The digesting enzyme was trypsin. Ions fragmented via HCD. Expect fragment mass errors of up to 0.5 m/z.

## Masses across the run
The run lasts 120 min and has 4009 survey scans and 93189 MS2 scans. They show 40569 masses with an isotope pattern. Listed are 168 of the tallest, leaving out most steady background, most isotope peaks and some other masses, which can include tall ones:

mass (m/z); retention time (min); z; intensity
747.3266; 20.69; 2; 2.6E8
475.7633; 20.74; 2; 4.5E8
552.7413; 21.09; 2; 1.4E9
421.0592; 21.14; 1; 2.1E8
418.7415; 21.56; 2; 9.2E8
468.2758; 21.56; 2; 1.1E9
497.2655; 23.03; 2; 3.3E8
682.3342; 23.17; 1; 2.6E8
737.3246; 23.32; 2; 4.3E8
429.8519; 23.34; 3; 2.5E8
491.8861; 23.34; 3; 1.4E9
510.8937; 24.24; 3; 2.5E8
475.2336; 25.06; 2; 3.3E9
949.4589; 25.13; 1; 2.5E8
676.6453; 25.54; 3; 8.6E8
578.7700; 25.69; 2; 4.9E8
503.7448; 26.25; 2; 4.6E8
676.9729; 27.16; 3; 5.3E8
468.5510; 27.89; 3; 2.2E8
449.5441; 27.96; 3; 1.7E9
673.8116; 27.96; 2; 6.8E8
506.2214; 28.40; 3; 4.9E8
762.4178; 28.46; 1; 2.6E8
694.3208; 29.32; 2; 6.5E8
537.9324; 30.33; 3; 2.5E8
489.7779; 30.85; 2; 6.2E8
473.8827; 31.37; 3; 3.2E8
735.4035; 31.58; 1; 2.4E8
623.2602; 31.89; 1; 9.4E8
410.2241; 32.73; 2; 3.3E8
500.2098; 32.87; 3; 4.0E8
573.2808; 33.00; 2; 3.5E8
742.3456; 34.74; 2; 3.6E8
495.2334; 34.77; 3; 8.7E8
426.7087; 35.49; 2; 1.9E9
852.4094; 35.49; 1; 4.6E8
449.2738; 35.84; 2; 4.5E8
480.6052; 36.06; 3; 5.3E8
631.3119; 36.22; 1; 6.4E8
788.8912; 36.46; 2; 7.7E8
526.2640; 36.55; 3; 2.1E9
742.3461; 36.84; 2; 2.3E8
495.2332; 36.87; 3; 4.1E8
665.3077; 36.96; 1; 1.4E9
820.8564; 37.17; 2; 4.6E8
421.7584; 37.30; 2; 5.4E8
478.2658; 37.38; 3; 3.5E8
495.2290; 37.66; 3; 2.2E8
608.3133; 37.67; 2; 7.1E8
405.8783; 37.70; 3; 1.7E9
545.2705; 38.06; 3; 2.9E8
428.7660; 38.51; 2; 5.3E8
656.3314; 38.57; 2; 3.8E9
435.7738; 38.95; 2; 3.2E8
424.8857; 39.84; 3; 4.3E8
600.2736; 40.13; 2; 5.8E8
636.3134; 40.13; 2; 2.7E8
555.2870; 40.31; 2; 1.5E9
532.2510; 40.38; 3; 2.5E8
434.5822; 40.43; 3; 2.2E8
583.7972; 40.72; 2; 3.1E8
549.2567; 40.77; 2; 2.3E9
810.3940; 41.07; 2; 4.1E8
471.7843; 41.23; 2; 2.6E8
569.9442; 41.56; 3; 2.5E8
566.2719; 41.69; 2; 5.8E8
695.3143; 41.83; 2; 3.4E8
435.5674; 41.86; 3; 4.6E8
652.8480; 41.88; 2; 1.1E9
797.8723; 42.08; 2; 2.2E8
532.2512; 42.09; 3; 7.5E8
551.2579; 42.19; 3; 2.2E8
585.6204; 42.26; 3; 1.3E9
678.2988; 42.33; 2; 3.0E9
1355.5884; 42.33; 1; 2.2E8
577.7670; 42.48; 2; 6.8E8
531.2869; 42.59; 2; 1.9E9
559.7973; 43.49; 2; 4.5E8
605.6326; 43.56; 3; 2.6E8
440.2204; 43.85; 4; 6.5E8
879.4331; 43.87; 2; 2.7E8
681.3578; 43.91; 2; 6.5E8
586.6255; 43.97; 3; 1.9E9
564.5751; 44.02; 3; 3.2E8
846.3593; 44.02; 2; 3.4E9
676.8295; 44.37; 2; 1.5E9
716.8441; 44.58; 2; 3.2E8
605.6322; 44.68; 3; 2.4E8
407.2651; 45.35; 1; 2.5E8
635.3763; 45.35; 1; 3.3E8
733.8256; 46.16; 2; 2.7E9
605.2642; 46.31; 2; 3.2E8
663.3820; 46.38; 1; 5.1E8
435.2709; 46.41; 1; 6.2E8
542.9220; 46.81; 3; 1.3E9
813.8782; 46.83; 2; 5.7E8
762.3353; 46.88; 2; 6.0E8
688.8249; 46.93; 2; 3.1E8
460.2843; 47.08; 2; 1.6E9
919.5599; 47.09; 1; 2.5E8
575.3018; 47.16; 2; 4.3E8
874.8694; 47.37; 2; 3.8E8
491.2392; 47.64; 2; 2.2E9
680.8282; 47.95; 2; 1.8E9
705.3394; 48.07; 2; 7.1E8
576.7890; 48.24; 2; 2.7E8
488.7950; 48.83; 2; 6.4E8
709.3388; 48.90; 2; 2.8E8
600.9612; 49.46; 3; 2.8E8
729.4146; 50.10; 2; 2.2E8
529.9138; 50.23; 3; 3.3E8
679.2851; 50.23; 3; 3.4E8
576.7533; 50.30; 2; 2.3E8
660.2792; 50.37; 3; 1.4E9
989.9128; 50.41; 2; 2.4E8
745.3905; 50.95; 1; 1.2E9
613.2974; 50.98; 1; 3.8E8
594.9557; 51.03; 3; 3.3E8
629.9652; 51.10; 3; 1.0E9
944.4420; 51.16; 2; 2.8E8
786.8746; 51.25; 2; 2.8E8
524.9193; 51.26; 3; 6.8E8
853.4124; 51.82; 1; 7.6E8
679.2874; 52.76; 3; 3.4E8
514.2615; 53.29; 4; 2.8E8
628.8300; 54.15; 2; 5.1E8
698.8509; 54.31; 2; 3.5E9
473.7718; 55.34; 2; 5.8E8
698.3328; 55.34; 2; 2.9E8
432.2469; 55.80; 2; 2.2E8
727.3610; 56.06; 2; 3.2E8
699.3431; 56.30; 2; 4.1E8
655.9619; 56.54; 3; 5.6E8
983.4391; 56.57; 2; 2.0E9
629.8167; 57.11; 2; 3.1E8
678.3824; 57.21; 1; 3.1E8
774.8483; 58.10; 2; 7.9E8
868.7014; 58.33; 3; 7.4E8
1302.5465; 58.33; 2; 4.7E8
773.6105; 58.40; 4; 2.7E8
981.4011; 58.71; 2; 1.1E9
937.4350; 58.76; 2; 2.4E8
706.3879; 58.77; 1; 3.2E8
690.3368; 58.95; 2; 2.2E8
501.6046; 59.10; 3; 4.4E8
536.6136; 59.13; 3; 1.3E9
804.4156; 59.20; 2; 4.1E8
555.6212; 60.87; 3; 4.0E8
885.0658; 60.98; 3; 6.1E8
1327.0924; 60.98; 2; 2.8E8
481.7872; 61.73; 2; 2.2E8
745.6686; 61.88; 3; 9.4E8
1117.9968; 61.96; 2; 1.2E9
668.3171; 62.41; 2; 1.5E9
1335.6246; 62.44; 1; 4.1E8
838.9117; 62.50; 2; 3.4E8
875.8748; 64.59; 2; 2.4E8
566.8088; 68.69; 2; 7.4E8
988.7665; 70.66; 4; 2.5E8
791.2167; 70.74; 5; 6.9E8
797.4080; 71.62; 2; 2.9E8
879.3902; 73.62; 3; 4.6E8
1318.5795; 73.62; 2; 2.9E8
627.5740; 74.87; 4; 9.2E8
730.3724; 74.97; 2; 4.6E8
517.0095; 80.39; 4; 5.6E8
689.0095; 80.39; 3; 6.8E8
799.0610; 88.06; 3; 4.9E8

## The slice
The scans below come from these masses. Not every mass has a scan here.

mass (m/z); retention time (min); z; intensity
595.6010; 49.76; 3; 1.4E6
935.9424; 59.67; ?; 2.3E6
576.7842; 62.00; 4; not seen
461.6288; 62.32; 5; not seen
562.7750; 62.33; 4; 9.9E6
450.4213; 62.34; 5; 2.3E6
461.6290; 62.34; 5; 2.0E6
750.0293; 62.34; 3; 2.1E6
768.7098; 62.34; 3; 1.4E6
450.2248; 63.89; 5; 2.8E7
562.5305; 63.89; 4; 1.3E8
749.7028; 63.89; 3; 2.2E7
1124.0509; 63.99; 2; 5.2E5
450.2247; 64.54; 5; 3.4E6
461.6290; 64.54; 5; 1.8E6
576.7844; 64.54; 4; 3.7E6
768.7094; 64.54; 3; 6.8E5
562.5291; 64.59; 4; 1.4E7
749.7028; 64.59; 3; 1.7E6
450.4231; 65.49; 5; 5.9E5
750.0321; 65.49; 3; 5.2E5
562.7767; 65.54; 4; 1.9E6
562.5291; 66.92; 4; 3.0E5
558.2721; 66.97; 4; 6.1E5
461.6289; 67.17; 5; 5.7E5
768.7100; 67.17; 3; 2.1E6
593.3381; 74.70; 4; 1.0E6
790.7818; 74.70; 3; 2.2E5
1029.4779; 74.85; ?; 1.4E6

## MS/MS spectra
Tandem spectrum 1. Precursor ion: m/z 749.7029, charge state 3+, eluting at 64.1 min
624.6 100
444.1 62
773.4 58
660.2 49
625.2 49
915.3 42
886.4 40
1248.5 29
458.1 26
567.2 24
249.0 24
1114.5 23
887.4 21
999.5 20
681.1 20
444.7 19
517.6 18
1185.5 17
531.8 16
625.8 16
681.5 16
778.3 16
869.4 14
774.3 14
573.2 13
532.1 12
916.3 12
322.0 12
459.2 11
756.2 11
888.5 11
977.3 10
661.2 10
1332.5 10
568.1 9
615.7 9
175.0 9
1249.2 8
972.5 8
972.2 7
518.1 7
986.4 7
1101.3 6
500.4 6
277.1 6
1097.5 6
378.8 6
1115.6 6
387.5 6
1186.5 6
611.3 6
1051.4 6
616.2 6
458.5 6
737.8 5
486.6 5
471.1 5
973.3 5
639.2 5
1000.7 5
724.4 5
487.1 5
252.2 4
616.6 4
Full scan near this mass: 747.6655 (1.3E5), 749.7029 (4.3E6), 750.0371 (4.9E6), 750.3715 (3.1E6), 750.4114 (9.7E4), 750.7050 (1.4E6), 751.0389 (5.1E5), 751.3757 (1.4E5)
Annotation: 175.0 (y1), 322.0 (y2), 459.2 (y3), 573.2 (y4), 660.2 (y5), 773.4 (y6), 886.4 (y7), 999.5 (y8), 500.4 (y8^2), 1114.5 (y9), 1185.5 (y10), 1332.5 (y11), 986.4 (y16^2), 277.1 (b2), 778.3 (b6), 915.3 (b7), 458.1 (b7^2), 531.8 (b8^2), 567.2 (b9^2), 1248.5 (b10), 624.6 (b10^2), 681.1 (b11^2), 737.8 (b12^2), 756.2 (y6-NH3), 615.7 (b10-H2O^2), 249.0 (a2), 661.2 (y5+i), 774.3 (y6+i), 887.4 (y7+i), 916.3 (b7+i), 1000.7 (y8+i), 1115.6 (y9+i), 1186.5 (y10+i)
Rank 1: FETDREHFADLLLSNHFR (0.99)

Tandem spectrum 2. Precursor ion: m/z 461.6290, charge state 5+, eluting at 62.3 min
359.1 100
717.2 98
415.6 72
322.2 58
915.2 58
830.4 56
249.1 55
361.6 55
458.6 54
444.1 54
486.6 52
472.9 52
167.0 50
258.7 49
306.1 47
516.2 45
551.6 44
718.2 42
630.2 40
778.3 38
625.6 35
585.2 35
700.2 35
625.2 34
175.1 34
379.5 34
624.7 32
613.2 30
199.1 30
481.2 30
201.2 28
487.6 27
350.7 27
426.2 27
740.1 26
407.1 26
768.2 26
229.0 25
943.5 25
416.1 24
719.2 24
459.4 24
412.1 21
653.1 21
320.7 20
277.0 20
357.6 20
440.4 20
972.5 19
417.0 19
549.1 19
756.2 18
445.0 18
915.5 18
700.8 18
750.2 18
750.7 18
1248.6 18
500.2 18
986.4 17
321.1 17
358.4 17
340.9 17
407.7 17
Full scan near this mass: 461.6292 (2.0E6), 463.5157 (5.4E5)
Against scan 1, this peptide measures about 57.02 Da heavier. The peaks in common include scan 1's b2, b6, b7, b10, y1 and y2. Shifted by that mass: that scan's y3 to 516.2, y4 to 630.2, y5 to 717.2, y6 to 830.4, y7 to 943.5.
Annotation: 175.1 (y1), 322.2 (y2), 516.2 (y3), 258.7 (y3^2), 630.2 (y4), 717.2 (y5), 830.4 (y6), 943.5 (y7), 277.0 (b2), 778.3 (b6), 915.2 (b7), 1248.6 (b10), 625.2 (b10^2), 249.1 (a2), 718.2 (y5+i)
Rank 1: FETDREHFADLLLSNH(cam)FR (0.75)

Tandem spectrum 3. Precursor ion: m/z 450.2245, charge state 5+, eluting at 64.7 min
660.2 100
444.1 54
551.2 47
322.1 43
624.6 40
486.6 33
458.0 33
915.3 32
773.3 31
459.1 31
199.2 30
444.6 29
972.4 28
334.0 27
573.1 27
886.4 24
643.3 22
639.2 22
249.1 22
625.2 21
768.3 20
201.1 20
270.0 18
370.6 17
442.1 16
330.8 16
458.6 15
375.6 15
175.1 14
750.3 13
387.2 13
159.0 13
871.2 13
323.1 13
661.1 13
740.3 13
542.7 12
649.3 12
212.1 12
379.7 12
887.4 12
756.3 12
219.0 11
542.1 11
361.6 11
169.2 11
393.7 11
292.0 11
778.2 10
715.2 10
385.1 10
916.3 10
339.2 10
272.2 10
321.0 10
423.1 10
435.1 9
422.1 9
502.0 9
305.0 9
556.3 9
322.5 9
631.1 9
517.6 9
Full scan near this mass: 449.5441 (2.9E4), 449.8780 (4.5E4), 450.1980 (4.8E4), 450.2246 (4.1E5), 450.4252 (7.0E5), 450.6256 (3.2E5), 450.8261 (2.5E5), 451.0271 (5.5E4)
Same neutral mass as scan 1, in a different charge state. Shared peaks include that scan's b7^2, b10^2, y1, y2, y4, y5, y6 and y7.
Annotation: 175.1 (y1), 322.1 (y2), 573.1 (y4), 660.2 (y5), 330.8 (y5^2), 773.3 (y6), 387.2 (y6^2), 886.4 (y7), 778.2 (b6), 915.3 (b7), 458.0 (b7^2), 624.6 (b10^2), 305.0 (y2-NH3), 442.1 (y3-NH3), 756.3 (y6-NH3), 249.1 (a2), 661.1 (y5+i), 887.4 (y7+i), 916.3 (b7+i)
Rank 1: FETDREHFADLLLSNHFR (0.99)

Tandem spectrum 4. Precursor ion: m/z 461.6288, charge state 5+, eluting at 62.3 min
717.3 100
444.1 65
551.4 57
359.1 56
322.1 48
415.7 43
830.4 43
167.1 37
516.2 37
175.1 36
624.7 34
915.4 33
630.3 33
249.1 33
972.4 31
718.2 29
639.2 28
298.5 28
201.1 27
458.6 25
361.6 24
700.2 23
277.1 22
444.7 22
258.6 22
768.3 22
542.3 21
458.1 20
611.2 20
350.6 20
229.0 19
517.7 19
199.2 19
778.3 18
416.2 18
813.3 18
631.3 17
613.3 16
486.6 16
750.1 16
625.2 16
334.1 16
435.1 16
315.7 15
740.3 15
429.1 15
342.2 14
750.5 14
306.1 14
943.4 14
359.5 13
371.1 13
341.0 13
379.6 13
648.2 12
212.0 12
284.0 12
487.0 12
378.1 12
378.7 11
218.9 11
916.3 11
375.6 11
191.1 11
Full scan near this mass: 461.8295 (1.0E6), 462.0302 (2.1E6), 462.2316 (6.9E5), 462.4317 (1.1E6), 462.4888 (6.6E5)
Compared with scan 1, the neutral mass is about 57.02 Da heavier. Shared peaks include that scan's b2, b6, b7, b10^2, y1 and y2. Moved by the same mass: scan 1's y3 to 516.2, y4 to 630.3, y5 to 717.3, y6 to 830.4, y7 to 943.4.
Annotation: 175.1 (y1), 322.1 (y2), 516.2 (y3), 258.6 (y3^2), 630.3 (y4), 315.7 (y4^2), 717.3 (y5), 359.1 (y5^2), 830.4 (y6), 415.7 (y6^2), 943.4 (y7), 277.1 (b2), 378.1 (b3), 778.3 (b6), 915.4 (b7), 624.7 (b10^2), 249.1 (a2), 718.2 (y5+i), 916.3 (b7+i)
Rank 1: FETDREHFADLLLSNH(cam)FR (0.75)

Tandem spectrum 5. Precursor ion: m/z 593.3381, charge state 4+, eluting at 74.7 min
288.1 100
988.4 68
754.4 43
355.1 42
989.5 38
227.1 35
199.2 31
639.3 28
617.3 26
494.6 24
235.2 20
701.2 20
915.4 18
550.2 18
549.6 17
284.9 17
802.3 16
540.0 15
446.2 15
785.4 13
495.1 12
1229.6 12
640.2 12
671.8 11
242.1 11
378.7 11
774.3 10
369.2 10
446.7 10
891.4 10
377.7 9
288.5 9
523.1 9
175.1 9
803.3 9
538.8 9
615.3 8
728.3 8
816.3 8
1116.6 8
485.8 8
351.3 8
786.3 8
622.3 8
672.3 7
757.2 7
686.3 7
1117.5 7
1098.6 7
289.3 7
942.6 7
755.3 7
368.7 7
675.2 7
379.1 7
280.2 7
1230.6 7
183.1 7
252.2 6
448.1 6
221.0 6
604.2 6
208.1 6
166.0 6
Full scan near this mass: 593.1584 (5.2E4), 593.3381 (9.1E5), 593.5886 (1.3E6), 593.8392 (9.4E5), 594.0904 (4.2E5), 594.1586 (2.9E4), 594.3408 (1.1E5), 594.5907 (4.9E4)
Annotation: 175.1 (y1), 288.1 (y2), 617.3 (y5), 754.4 (y6), 377.7 (y6^2), 891.4 (y7), 446.2 (y7^2), 988.4 (y8), 494.6 (y8^2), 1116.6 (y9), 1229.6 (y10), 615.3 (y10^2), 671.8 (y11^2), 728.3 (y12^2), 199.2 (b4^2), 639.3 (b7), 802.3 (b8), 915.4 (b9), 379.1 (b4-H2O), 622.3 (b7-NH3), 369.2 (a4), 774.3 (a8), 640.2 (b7+i), 755.3 (y6+i), 803.3 (b8+i), 989.5 (y8+i), 1117.5 (y9+i), 1230.6 (y10+i)
Rank 1: VPLSANGYLLLIQPHHTLDLR (0.99)

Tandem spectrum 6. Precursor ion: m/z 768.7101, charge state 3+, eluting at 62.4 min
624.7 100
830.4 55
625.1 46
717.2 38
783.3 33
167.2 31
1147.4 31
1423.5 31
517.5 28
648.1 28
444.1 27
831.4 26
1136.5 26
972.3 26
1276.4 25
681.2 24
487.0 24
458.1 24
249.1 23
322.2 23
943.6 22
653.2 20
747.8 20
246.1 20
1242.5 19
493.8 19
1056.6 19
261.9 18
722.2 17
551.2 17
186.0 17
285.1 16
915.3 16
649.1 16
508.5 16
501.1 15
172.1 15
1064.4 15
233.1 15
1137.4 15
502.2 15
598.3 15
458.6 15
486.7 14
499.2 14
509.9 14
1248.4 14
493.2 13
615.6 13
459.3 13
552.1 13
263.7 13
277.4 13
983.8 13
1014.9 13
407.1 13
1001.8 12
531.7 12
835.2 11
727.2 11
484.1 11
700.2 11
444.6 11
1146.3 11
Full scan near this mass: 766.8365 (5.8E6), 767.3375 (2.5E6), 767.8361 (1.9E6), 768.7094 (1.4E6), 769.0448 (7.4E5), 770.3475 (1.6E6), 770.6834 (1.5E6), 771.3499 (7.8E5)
Against scan 1, the neutral mass is about 57.02 Da heavier. The peaks in common include that scan's b7, b8^2, b10, b10^2, b11^2 and y2. Shifted by that mass: scan 1's y5 to 717.2, y6 to 830.4, y7 to 943.6, y8 to 1056.6, y10 to 1242.5.
Annotation: 322.2 (y2), 717.2 (y5), 830.4 (y6), 943.6 (y7), 1056.6 (y8), 1242.5 (y10), 509.9 (y12^3), 1014.9 (y16^2), 493.2 (b4), 915.3 (b7), 531.7 (b8^2), 1248.4 (b10), 624.7 (b10^2), 681.2 (b11^2), 499.2 (y3-NH3), 249.1 (a2), 458.1 (b7^2 or y11-H2O^3), 831.4 (y6+i)
Rank 1: FETDREHFADLLLSNH(cam)FR (0.60)

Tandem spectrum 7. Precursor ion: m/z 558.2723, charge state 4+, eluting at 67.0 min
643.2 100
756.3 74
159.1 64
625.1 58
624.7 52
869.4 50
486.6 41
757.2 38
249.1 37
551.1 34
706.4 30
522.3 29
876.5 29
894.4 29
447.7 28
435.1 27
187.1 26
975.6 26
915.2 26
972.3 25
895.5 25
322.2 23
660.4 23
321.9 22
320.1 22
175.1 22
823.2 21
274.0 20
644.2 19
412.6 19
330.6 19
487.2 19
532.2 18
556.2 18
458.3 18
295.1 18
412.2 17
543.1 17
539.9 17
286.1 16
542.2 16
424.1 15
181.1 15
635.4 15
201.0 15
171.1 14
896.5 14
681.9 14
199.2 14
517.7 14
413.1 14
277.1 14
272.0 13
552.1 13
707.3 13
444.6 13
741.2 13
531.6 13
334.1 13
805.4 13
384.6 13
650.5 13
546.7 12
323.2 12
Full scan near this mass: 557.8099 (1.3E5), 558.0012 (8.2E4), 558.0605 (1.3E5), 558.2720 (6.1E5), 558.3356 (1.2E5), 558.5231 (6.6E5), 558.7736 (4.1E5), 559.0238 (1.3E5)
Annotation: no ion series assigned
Rank 1: unidentified

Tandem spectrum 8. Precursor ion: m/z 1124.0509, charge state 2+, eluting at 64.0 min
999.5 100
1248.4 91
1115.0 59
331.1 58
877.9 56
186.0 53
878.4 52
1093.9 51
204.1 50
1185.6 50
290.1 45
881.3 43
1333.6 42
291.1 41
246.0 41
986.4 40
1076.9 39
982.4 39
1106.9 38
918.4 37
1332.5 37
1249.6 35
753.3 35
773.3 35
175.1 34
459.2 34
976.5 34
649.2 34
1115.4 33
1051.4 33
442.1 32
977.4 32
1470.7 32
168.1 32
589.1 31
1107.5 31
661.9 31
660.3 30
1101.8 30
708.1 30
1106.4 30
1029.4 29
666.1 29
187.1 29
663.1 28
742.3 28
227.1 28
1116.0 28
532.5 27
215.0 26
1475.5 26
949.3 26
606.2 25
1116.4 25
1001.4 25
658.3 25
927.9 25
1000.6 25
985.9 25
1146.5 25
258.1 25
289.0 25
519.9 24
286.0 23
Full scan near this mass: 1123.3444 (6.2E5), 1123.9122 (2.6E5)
The same neutral mass as scan 1, in a different charge state and at about the same time. Shared peaks include scan 1's b10, y1, y3, y5, y6, y8, y10 and y11.
Annotation: 175.1 (y1), 459.2 (y3), 660.3 (y5), 773.3 (y6), 999.5 (y8), 1185.6 (y10), 1332.5 (y11), 877.9 (y14^2), 985.9 (y16^2), 649.2 (b5), 1248.4 (b10), 1115.0 (precursor-H2O^2), 1000.6 (y8+i), 1249.6 (b10+i)
Rank 1: FETDREHFADLLLSNHFR (0.99)

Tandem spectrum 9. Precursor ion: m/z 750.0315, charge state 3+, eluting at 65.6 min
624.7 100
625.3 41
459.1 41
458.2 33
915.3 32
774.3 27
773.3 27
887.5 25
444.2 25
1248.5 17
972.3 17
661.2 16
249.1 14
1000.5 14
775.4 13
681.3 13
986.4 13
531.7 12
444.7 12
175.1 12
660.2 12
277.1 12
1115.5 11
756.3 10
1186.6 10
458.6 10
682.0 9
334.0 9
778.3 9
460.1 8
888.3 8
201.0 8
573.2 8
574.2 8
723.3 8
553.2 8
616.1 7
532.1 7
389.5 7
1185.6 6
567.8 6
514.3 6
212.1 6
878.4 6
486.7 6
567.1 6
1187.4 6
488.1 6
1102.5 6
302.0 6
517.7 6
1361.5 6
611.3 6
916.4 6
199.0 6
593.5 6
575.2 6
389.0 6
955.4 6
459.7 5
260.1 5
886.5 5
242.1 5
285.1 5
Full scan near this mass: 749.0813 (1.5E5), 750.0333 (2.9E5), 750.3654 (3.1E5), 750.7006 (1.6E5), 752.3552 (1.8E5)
Relative to scan 8, the neutral mass is about 0.99 Da heavier. Recurring here: that scan's b10, y1, y3, y14^2 and y16^2.
Annotation: 175.1 (y1), 459.1 (y3), 661.2 (y5), 774.3 (y6), 887.5 (y7), 444.2 (y7^2), 1000.5 (y8), 1186.6 (y10), 878.4 (y14^2), 986.4 (y16^2), 277.1 (b2), 778.3 (b6), 915.3 (b7), 458.2 (b7^2), 531.7 (b8^2), 1248.5 (b10), 624.7 (b10^2), 1361.5 (b11), 681.3 (b11^2), 756.3 (y6-H2O), 886.5 (b15-H2O^2), 249.1 (a2), 1115.5 (y9 or b9-H2O), 775.4 (y6+i), 888.3 (y7+i), 916.4 (b7+i), 1187.4 (y10+i)
Rank 1: FETDREHFADLLLSN(deam)HFR (0.95)

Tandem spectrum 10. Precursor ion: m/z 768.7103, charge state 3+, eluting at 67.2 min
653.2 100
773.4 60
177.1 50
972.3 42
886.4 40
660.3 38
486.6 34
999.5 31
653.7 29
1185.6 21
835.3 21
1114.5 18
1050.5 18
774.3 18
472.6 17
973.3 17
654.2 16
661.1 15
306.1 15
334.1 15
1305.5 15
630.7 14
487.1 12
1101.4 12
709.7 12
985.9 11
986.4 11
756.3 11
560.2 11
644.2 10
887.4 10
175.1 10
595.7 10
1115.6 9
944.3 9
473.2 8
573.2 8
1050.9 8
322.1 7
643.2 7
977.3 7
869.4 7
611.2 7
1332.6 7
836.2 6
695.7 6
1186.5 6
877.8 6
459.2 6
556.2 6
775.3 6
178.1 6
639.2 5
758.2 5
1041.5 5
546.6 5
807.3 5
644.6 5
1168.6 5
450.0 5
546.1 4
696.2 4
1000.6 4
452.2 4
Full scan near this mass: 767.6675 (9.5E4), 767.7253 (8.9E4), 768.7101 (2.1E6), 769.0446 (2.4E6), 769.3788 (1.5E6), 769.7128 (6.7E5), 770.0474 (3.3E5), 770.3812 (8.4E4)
Against scan 8, this peptide measures about 57.02 Da heavier. The peaks in common include scan 8's y3, y5, y6, y8, y10, y11, y14^2 and y16^2. Shifted by that mass: scan 8's b10 to 1305.5.
Annotation: 175.1 (y1), 322.1 (y2), 459.2 (y3), 573.2 (y4), 660.3 (y5), 773.4 (y6), 886.4 (y7), 999.5 (y8), 1114.5 (y9), 1185.6 (y10), 1332.6 (y11), 877.8 (y14^2), 985.9 (y16^2), 1050.5 (y17^2), 334.1 (b2), 835.3 (b6), 972.3 (b7), 486.6 (b7^2), 560.2 (b8^2), 595.7 (b9^2), 1305.5 (b10), 653.2 (b10^2), 709.7 (b11^2), 556.2 (y4-NH3), 643.2 (y5-NH3), 756.3 (y6-NH3), 1168.6 (y10-NH3), 1041.5 (y17-H2O^2), 1101.4 (b8-H2O), 644.2 (b10-H2O^2), 177.1 (a1), 306.1 (a2), 807.3 (a6), 944.3 (a7), 661.1 (y5+i), 774.3 (y6+i), 836.2 (b6+i), 887.4 (y7+i), 973.3 (b7+i), 1000.6 (y8+i), 1115.6 (y9+i), 1186.5 (y10+i)
Rank 1: (cam)-FETDREHFADLLLSNHFR (0.80); FE(cam)TDREHFADLLLSNHFR (0.05)

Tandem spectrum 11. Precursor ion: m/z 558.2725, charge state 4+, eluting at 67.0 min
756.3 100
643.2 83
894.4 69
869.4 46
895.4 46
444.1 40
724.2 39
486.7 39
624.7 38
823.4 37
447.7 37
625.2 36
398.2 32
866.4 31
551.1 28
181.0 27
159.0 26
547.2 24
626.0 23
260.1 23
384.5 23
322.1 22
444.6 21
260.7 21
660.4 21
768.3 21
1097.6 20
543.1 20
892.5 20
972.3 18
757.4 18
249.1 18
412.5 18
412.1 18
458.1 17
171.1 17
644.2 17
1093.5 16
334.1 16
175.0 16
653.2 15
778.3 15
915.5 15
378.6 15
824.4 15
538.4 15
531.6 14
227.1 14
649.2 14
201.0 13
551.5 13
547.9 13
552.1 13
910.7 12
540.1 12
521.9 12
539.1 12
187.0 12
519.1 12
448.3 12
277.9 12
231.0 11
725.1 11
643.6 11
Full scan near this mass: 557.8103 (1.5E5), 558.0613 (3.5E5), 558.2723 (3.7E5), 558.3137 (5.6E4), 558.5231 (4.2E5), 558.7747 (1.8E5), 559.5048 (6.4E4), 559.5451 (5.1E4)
Annotation: no ion series assigned
Rank 1: unknown

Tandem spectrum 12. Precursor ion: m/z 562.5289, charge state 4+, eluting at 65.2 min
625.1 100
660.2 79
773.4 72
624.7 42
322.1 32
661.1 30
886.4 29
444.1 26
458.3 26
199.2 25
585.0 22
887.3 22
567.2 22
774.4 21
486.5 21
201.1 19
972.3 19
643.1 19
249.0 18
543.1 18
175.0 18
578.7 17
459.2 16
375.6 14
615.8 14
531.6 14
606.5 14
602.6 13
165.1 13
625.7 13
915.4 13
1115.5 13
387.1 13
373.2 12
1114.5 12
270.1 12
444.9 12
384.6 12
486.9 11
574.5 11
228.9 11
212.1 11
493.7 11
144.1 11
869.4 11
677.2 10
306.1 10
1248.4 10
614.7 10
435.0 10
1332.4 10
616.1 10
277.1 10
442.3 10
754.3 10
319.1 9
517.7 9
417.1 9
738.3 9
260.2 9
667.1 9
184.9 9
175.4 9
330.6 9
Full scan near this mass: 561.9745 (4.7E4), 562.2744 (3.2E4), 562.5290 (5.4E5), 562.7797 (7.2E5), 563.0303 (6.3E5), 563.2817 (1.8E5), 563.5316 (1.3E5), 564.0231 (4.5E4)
Same neutral mass as scan 1, at another charge. Recurring here: scan 1's b10, y1, y2, y3, y5, y6, y7 and y9.
Annotation: 175.0 (y1), 322.1 (y2), 459.2 (y3), 660.2 (y5), 330.6 (y5^2), 773.4 (y6), 387.1 (y6^2), 886.4 (y7), 1114.5 (y9), 277.1 (b2), 915.4 (b7), 458.3 (b7^2), 531.6 (b8^2), 567.2 (b9^2), 1248.4 (b10), 625.1 (b10^2), 615.8 (b10-H2O^2), 249.0 (a2), 661.1 (y5+i), 774.4 (y6+i)
Rank 1: FETDREHFADLLLSNHFR (0.99)

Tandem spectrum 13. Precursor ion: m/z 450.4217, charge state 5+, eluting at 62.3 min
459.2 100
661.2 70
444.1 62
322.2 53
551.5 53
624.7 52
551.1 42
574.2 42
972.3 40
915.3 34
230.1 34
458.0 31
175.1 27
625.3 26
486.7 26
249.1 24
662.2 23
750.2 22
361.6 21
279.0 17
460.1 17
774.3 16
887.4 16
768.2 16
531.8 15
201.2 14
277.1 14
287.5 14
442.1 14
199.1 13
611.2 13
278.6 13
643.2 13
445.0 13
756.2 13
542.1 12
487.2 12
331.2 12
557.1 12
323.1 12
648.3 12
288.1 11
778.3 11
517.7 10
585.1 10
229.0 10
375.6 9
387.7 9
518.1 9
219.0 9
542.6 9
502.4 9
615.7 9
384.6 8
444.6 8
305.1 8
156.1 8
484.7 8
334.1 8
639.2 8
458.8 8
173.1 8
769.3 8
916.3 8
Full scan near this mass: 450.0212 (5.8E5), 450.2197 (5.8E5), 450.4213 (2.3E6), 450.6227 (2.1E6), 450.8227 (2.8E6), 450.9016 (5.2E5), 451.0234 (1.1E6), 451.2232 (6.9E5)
The same neutral mass as scan 9, at another charge, but 3 min earlier. Recurring here: scan 9's b8^2, b10^2, y1, y3, y5, y6, y7 and y7^2.
Annotation: 175.1 (y1), 322.2 (y2), 459.2 (y3), 230.1 (y3^2), 574.2 (y4), 661.2 (y5), 331.2 (y5^2), 774.3 (y6), 387.7 (y6^2), 887.4 (y7), 444.1 (y7^2), 277.1 (b2), 778.3 (b6), 915.3 (b7), 458.0 (b7^2), 531.8 (b8^2), 624.7 (b10^2), 305.1 (y2-NH3), 442.1 (y3-NH3), 615.7 (b10-H2O^2), 249.1 (a2), 643.2 (y5-H2O or b16^3), 460.1 (y3+i), 662.2 (y5+i), 916.3 (b7+i)
Rank 1: FETDREHFADLLLSN(deam)HFR (0.98)

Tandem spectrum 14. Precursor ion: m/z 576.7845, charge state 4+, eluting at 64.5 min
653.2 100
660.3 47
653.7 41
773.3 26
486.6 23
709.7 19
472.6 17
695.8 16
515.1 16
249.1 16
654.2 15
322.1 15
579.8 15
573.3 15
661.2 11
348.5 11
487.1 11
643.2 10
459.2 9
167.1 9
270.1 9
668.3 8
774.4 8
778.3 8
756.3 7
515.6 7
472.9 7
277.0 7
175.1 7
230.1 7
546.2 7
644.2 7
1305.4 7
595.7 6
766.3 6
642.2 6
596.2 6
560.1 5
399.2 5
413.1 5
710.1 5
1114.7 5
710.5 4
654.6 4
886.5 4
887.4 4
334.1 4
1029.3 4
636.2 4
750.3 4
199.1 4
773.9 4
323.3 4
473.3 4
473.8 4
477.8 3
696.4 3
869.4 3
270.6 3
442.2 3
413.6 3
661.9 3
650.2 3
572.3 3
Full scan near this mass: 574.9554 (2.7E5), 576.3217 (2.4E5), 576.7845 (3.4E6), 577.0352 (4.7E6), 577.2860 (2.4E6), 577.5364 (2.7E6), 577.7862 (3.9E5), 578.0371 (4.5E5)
Annotation: 175.1 (y1), 322.1 (y2), 459.2 (y3), 230.1 (y3^2), 573.3 (y4), 660.3 (y5), 773.3 (y6), 886.5 (y7), 1114.7 (y9), 277.0 (b2), 778.3 (b6), 486.6 (b7^2), 595.7 (b9^2), 1305.4 (b10), 653.2 (b10^2), 709.7 (b11^2), 766.3 (b12^2), 442.2 (y3-NH3), 756.3 (y6-NH3), 869.4 (y7-NH3), 249.1 (a2), 750.3 (a6), 643.2 (y5-NH3 or y15^3), 661.2 (y5+i)
Rank 1: FETDREH(cam)FADLLLSNHFR (0.30); (cam)-FETDREHFADLLLSNHFR (0.25); FE(cam)TDREHFADLLLSNHFR (0.05)

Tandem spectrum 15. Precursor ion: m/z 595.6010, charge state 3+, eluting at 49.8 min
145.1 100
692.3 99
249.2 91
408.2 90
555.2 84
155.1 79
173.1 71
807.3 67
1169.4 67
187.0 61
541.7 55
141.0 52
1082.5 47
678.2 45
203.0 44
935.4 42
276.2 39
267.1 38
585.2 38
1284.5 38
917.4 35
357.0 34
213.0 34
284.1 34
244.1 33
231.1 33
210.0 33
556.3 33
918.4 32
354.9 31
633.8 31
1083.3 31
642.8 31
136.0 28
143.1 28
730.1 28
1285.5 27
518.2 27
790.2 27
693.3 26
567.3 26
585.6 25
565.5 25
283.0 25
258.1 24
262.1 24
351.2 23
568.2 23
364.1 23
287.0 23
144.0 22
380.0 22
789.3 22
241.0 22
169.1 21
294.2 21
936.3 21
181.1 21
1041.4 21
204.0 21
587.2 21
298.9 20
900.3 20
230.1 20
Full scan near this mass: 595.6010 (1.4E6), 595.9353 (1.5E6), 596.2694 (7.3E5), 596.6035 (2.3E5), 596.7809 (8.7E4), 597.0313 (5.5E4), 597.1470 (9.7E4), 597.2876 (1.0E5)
Annotation: 294.2 (y2), 351.2 (y3), 408.2 (y4), 555.2 (y5), 692.3 (y6), 807.3 (y7), 935.4 (y8), 1082.5 (y9), 541.7 (y9^2), 1169.4 (y10), 585.2 (y10^2), 1284.5 (y11), 642.8 (y11^2), 678.2 (y12^2), 173.1 (b2), 276.2 (y2-H2O), 789.3 (y7-H2O), 790.2 (y7-NH3), 284.1 (b3-H2O), 145.1 (a2), 556.3 (y5+i), 693.3 (y6+i), 936.3 (y8+i), 1285.5 (y11+i)
Rank 1: ATEGAADSFQDHFGGFK (0.99)

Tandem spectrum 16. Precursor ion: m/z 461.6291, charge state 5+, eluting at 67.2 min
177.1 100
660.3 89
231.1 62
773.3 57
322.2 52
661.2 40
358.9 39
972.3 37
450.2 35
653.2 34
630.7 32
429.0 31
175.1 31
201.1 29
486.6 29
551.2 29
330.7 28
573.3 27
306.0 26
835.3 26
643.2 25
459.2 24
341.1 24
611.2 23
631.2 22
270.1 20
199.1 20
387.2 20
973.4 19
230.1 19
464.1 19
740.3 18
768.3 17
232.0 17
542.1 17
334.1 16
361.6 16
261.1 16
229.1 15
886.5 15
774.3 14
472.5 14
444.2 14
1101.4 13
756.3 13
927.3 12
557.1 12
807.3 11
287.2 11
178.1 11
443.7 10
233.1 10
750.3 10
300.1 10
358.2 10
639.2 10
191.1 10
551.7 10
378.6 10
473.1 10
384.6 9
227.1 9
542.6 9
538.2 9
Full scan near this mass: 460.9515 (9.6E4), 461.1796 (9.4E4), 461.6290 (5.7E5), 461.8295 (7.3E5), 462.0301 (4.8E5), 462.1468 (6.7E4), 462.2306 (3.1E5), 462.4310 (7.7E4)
Against scan 8, the neutral mass is about 57.02 Da heavier. Recurring here: that scan's y1, y3, y5 and y6.
Annotation: 175.1 (y1), 322.2 (y2), 459.2 (y3), 230.1 (y3^2), 573.3 (y4), 287.2 (y4^2), 660.3 (y5), 330.7 (y5^2), 773.3 (y6), 387.2 (y6^2), 886.5 (y7), 443.7 (y7^2), 334.1 (b2), 835.3 (b6), 972.3 (b7), 653.2 (b10^2), 643.2 (y5-NH3), 756.3 (y6-NH3), 177.1 (a1), 306.0 (a2), 807.3 (a6), 661.2 (y5+i), 774.3 (y6+i), 973.4 (b7+i)
Rank 1: (cam)-FETDREHFADLLLSNHFR (0.65)

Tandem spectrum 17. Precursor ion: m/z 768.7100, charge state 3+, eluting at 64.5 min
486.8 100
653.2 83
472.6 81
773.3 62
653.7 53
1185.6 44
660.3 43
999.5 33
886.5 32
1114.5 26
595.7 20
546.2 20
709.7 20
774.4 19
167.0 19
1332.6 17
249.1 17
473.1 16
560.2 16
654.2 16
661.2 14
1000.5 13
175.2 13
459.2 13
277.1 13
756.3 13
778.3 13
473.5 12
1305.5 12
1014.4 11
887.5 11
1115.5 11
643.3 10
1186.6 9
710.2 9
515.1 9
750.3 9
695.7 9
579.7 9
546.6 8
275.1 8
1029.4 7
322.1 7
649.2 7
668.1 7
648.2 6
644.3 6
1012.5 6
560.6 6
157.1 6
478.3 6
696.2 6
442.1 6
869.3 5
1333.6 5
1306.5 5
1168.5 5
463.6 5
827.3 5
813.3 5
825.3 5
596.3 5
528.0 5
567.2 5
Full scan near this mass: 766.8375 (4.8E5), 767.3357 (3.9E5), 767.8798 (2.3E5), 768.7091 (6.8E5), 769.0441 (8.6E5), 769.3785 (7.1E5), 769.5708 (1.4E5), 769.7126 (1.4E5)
Relative to scan 8, this peptide measures about 57.02 Da heavier. Recurring here: that scan's b5, y1, y3, y5, y6, y8, y10 and y11. Moved by the same mass, divided by the ion's charge: that scan's b10 to 1305.5, y16^2 to 1014.4.
Annotation: 175.2 (y1), 322.1 (y2), 459.2 (y3), 660.3 (y5), 773.3 (y6), 886.5 (y7), 999.5 (y8), 1114.5 (y9), 1185.6 (y10), 1332.6 (y11), 1014.4 (y16^2), 277.1 (b2), 649.2 (b5), 778.3 (b6), 486.8 (b7^2), 560.2 (b8^2), 595.7 (b9^2), 1305.5 (b10), 653.2 (b10^2), 709.7 (b11^2), 157.1 (y1-H2O), 442.1 (y3-NH3), 756.3 (y6-NH3), 869.3 (y7-NH3), 1168.5 (y10-NH3), 249.1 (a2), 750.3 (a6), 643.3 (y5-NH3 or y15^3), 661.2 (y5+i), 774.4 (y6+i), 887.5 (y7+i), 1000.5 (y8+i), 1115.5 (y9+i), 1186.6 (y10+i), 1306.5 (b10+i), 1333.6 (y11+i)
Rank 1: FETDREH(cam)FADLLLSNHFR (0.80)

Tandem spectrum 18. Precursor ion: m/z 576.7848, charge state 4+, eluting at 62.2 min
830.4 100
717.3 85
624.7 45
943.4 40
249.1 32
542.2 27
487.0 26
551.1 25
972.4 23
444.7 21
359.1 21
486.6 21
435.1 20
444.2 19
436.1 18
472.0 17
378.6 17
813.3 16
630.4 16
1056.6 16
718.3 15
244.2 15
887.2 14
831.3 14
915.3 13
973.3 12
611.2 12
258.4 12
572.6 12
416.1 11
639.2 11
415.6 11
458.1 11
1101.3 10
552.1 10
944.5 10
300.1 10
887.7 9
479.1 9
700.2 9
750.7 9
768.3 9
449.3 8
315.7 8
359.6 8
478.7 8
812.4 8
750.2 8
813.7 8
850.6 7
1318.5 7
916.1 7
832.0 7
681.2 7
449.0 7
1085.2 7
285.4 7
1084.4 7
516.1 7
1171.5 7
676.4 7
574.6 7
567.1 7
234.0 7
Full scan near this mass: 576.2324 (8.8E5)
Against scan 8, the neutral mass is about 57.02 Da heavier. Shifted by that mass: scan 8's y5 to 717.3, y6 to 830.4, y8 to 1056.6.
Annotation: 630.4 (y4), 315.7 (y4^2), 717.3 (y5), 830.4 (y6), 943.4 (y7), 1056.6 (y8), 1171.5 (y9), 915.3 (b7), 378.6 (b9^3), 624.7 (b10^2), 681.2 (b11^2), 812.4 (y6-H2O), 249.1 (a2), 458.1 (b7^2 or y11-H2O^3), 572.6 (precursor-H2O^4), 718.3 (y5+i), 831.3 (y6+i), 944.5 (y7+i)
Rank 1: FETDREHFADLLLSNH(cam)FR (0.70)

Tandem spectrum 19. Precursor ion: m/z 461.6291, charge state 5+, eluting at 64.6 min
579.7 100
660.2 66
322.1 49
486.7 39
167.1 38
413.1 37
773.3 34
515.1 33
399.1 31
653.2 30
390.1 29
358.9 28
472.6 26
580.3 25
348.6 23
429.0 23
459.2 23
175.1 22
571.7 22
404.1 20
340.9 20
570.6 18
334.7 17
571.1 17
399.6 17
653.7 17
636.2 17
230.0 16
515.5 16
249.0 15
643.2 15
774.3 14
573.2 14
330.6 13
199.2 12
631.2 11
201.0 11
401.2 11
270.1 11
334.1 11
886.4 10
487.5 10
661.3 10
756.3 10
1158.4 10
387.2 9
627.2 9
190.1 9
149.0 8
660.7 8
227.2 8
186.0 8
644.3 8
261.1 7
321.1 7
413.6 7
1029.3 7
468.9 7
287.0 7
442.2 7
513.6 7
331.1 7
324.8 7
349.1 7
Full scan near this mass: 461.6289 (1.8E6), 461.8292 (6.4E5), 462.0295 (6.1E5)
Against scan 8, this peptide measures about 57.02 Da heavier. Shared peaks include that scan's y1, y3, y5 and y6.
Annotation: 175.1 (y1), 322.1 (y2), 459.2 (y3), 230.0 (y3^2), 573.2 (y4), 287.0 (y4^2), 660.2 (y5), 330.6 (y5^2), 773.3 (y6), 387.2 (y6^2), 886.4 (y7), 334.1 (b2), 486.7 (b7^2), 653.2 (b10^2), 442.2 (y3-NH3), 643.2 (y5-NH3), 774.3 (y6+i)
Rank 1: (cam)-FETDREHFADLLLSNHFR (0.60); FE(cam)TDREHFADLLLSNHFR (0.15); FETDREH(cam)FADLLLSNHFR (0.10)

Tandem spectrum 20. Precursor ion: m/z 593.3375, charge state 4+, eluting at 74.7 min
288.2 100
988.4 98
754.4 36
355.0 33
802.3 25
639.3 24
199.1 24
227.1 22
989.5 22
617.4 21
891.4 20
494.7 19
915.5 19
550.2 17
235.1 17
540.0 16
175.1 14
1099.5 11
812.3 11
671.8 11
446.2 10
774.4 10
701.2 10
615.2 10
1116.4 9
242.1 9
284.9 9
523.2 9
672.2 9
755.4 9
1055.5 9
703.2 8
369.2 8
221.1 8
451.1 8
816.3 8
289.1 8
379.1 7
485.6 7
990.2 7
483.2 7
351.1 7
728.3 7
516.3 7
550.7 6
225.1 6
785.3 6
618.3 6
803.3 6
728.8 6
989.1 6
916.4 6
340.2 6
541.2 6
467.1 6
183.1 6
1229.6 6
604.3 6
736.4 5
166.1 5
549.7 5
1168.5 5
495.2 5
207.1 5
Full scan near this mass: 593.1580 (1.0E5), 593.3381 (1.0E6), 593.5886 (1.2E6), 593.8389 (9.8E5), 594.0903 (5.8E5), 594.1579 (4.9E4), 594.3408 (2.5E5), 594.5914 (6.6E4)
Same precursor as scan 5 and at about the same time. The peaks in common include scan 5's y7^2, y8, y8^2, y9, y10, y10^2, y11^2 and y12^2.
Annotation: 175.1 (y1), 288.2 (y2), 516.3 (y4), 617.4 (y5), 754.4 (y6), 891.4 (y7), 446.2 (y7^2), 988.4 (y8), 494.7 (y8^2), 1116.4 (y9), 1229.6 (y10), 615.2 (y10^2), 671.8 (y11^2), 728.3 (y12^2), 199.1 (b4^2), 639.3 (b7), 802.3 (b8), 915.5 (b9), 736.4 (y6-H2O), 1099.5 (y9-NH3), 379.1 (b4-H2O), 785.3 (b8-NH3), 774.4 (a8), 618.3 (y5+i), 755.4 (y6+i), 803.3 (b8+i), 916.4 (b9+i)
Rank 1: VPLSANGYLLLIQPHHTLDLR (0.99)

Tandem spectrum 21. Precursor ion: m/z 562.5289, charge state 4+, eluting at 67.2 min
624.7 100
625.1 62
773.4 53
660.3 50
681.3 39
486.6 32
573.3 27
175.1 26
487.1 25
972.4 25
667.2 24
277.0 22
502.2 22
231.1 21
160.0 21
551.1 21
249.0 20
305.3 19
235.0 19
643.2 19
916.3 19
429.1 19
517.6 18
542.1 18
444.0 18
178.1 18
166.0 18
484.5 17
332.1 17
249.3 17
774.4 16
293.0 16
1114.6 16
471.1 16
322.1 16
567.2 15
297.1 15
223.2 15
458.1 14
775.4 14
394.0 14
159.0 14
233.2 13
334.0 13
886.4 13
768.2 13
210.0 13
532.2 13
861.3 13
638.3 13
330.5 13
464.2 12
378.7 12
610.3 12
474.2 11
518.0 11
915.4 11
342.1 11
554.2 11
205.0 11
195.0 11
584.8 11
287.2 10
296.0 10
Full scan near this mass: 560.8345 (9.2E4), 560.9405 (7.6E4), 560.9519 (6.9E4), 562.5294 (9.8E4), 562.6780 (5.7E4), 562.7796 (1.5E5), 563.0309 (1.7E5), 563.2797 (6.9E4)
Same precursor as scan 12, but 2 min later. Shared peaks include that scan's b9^2, b10^2, y1, y2, y5, y6, y7 and y9.
Annotation: 175.1 (y1), 322.1 (y2), 573.3 (y4), 287.2 (y4^2), 660.3 (y5), 773.4 (y6), 886.4 (y7), 1114.6 (y9), 277.0 (b2), 915.4 (b7), 567.2 (b9^2), 624.7 (b10^2), 681.3 (b11^2), 643.2 (y5-NH3), 249.0 (a2), 774.4 (y6+i)
Rank 1: FETDREHFADLLLSNHFR (0.99)

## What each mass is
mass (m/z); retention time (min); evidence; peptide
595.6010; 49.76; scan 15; ATEGAADSFQDHFGGFK
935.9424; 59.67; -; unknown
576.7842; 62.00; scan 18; FETDREHFADLLLSNH(cam)FR (uncertain)
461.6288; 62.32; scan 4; FETDREHFADLLLSNH(cam)FR (uncertain)
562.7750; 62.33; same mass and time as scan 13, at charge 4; FETDREHFADLLLSN(deam)HFR
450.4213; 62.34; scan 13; FETDREHFADLLLSN(deam)HFR
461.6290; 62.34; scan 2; FETDREHFADLLLSNH(cam)FR (uncertain)
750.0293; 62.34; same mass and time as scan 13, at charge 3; FETDREHFADLLLSN(deam)HFR
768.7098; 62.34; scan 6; FETDREHFADLLLSNH(cam)FR (uncertain)
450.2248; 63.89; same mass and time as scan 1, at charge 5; FETDREHFADLLLSNHFR
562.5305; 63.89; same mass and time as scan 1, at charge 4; FETDREHFADLLLSNHFR
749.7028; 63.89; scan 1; FETDREHFADLLLSNHFR
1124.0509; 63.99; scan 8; FETDREHFADLLLSNHFR
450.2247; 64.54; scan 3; FETDREHFADLLLSNHFR
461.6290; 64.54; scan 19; (cam)-FETDREHFADLLLSNHFR (site uncertain)
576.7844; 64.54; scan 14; FETDREH(cam)FADLLLSNHFR (only a guess)
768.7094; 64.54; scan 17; FETDREH(cam)FADLLLSNHFR (uncertain)
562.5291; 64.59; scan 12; FETDREHFADLLLSNHFR
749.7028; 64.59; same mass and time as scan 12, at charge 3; FETDREHFADLLLSNHFR
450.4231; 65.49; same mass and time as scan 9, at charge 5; FETDREHFADLLLSN(deam)HFR
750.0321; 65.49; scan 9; FETDREHFADLLLSN(deam)HFR
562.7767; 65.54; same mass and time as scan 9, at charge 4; FETDREHFADLLLSN(deam)HFR
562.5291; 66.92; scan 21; FETDREHFADLLLSNHFR
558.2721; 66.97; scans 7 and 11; unknown
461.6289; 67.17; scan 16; (cam)-FETDREHFADLLLSNHFR (uncertain)
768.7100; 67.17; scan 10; (cam)-FETDREHFADLLLSNHFR (site uncertain)
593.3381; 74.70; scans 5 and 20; VPLSANGYLLLIQPHHTLDLR
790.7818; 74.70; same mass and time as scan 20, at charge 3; VPLSANGYLLLIQPHHTLDLR
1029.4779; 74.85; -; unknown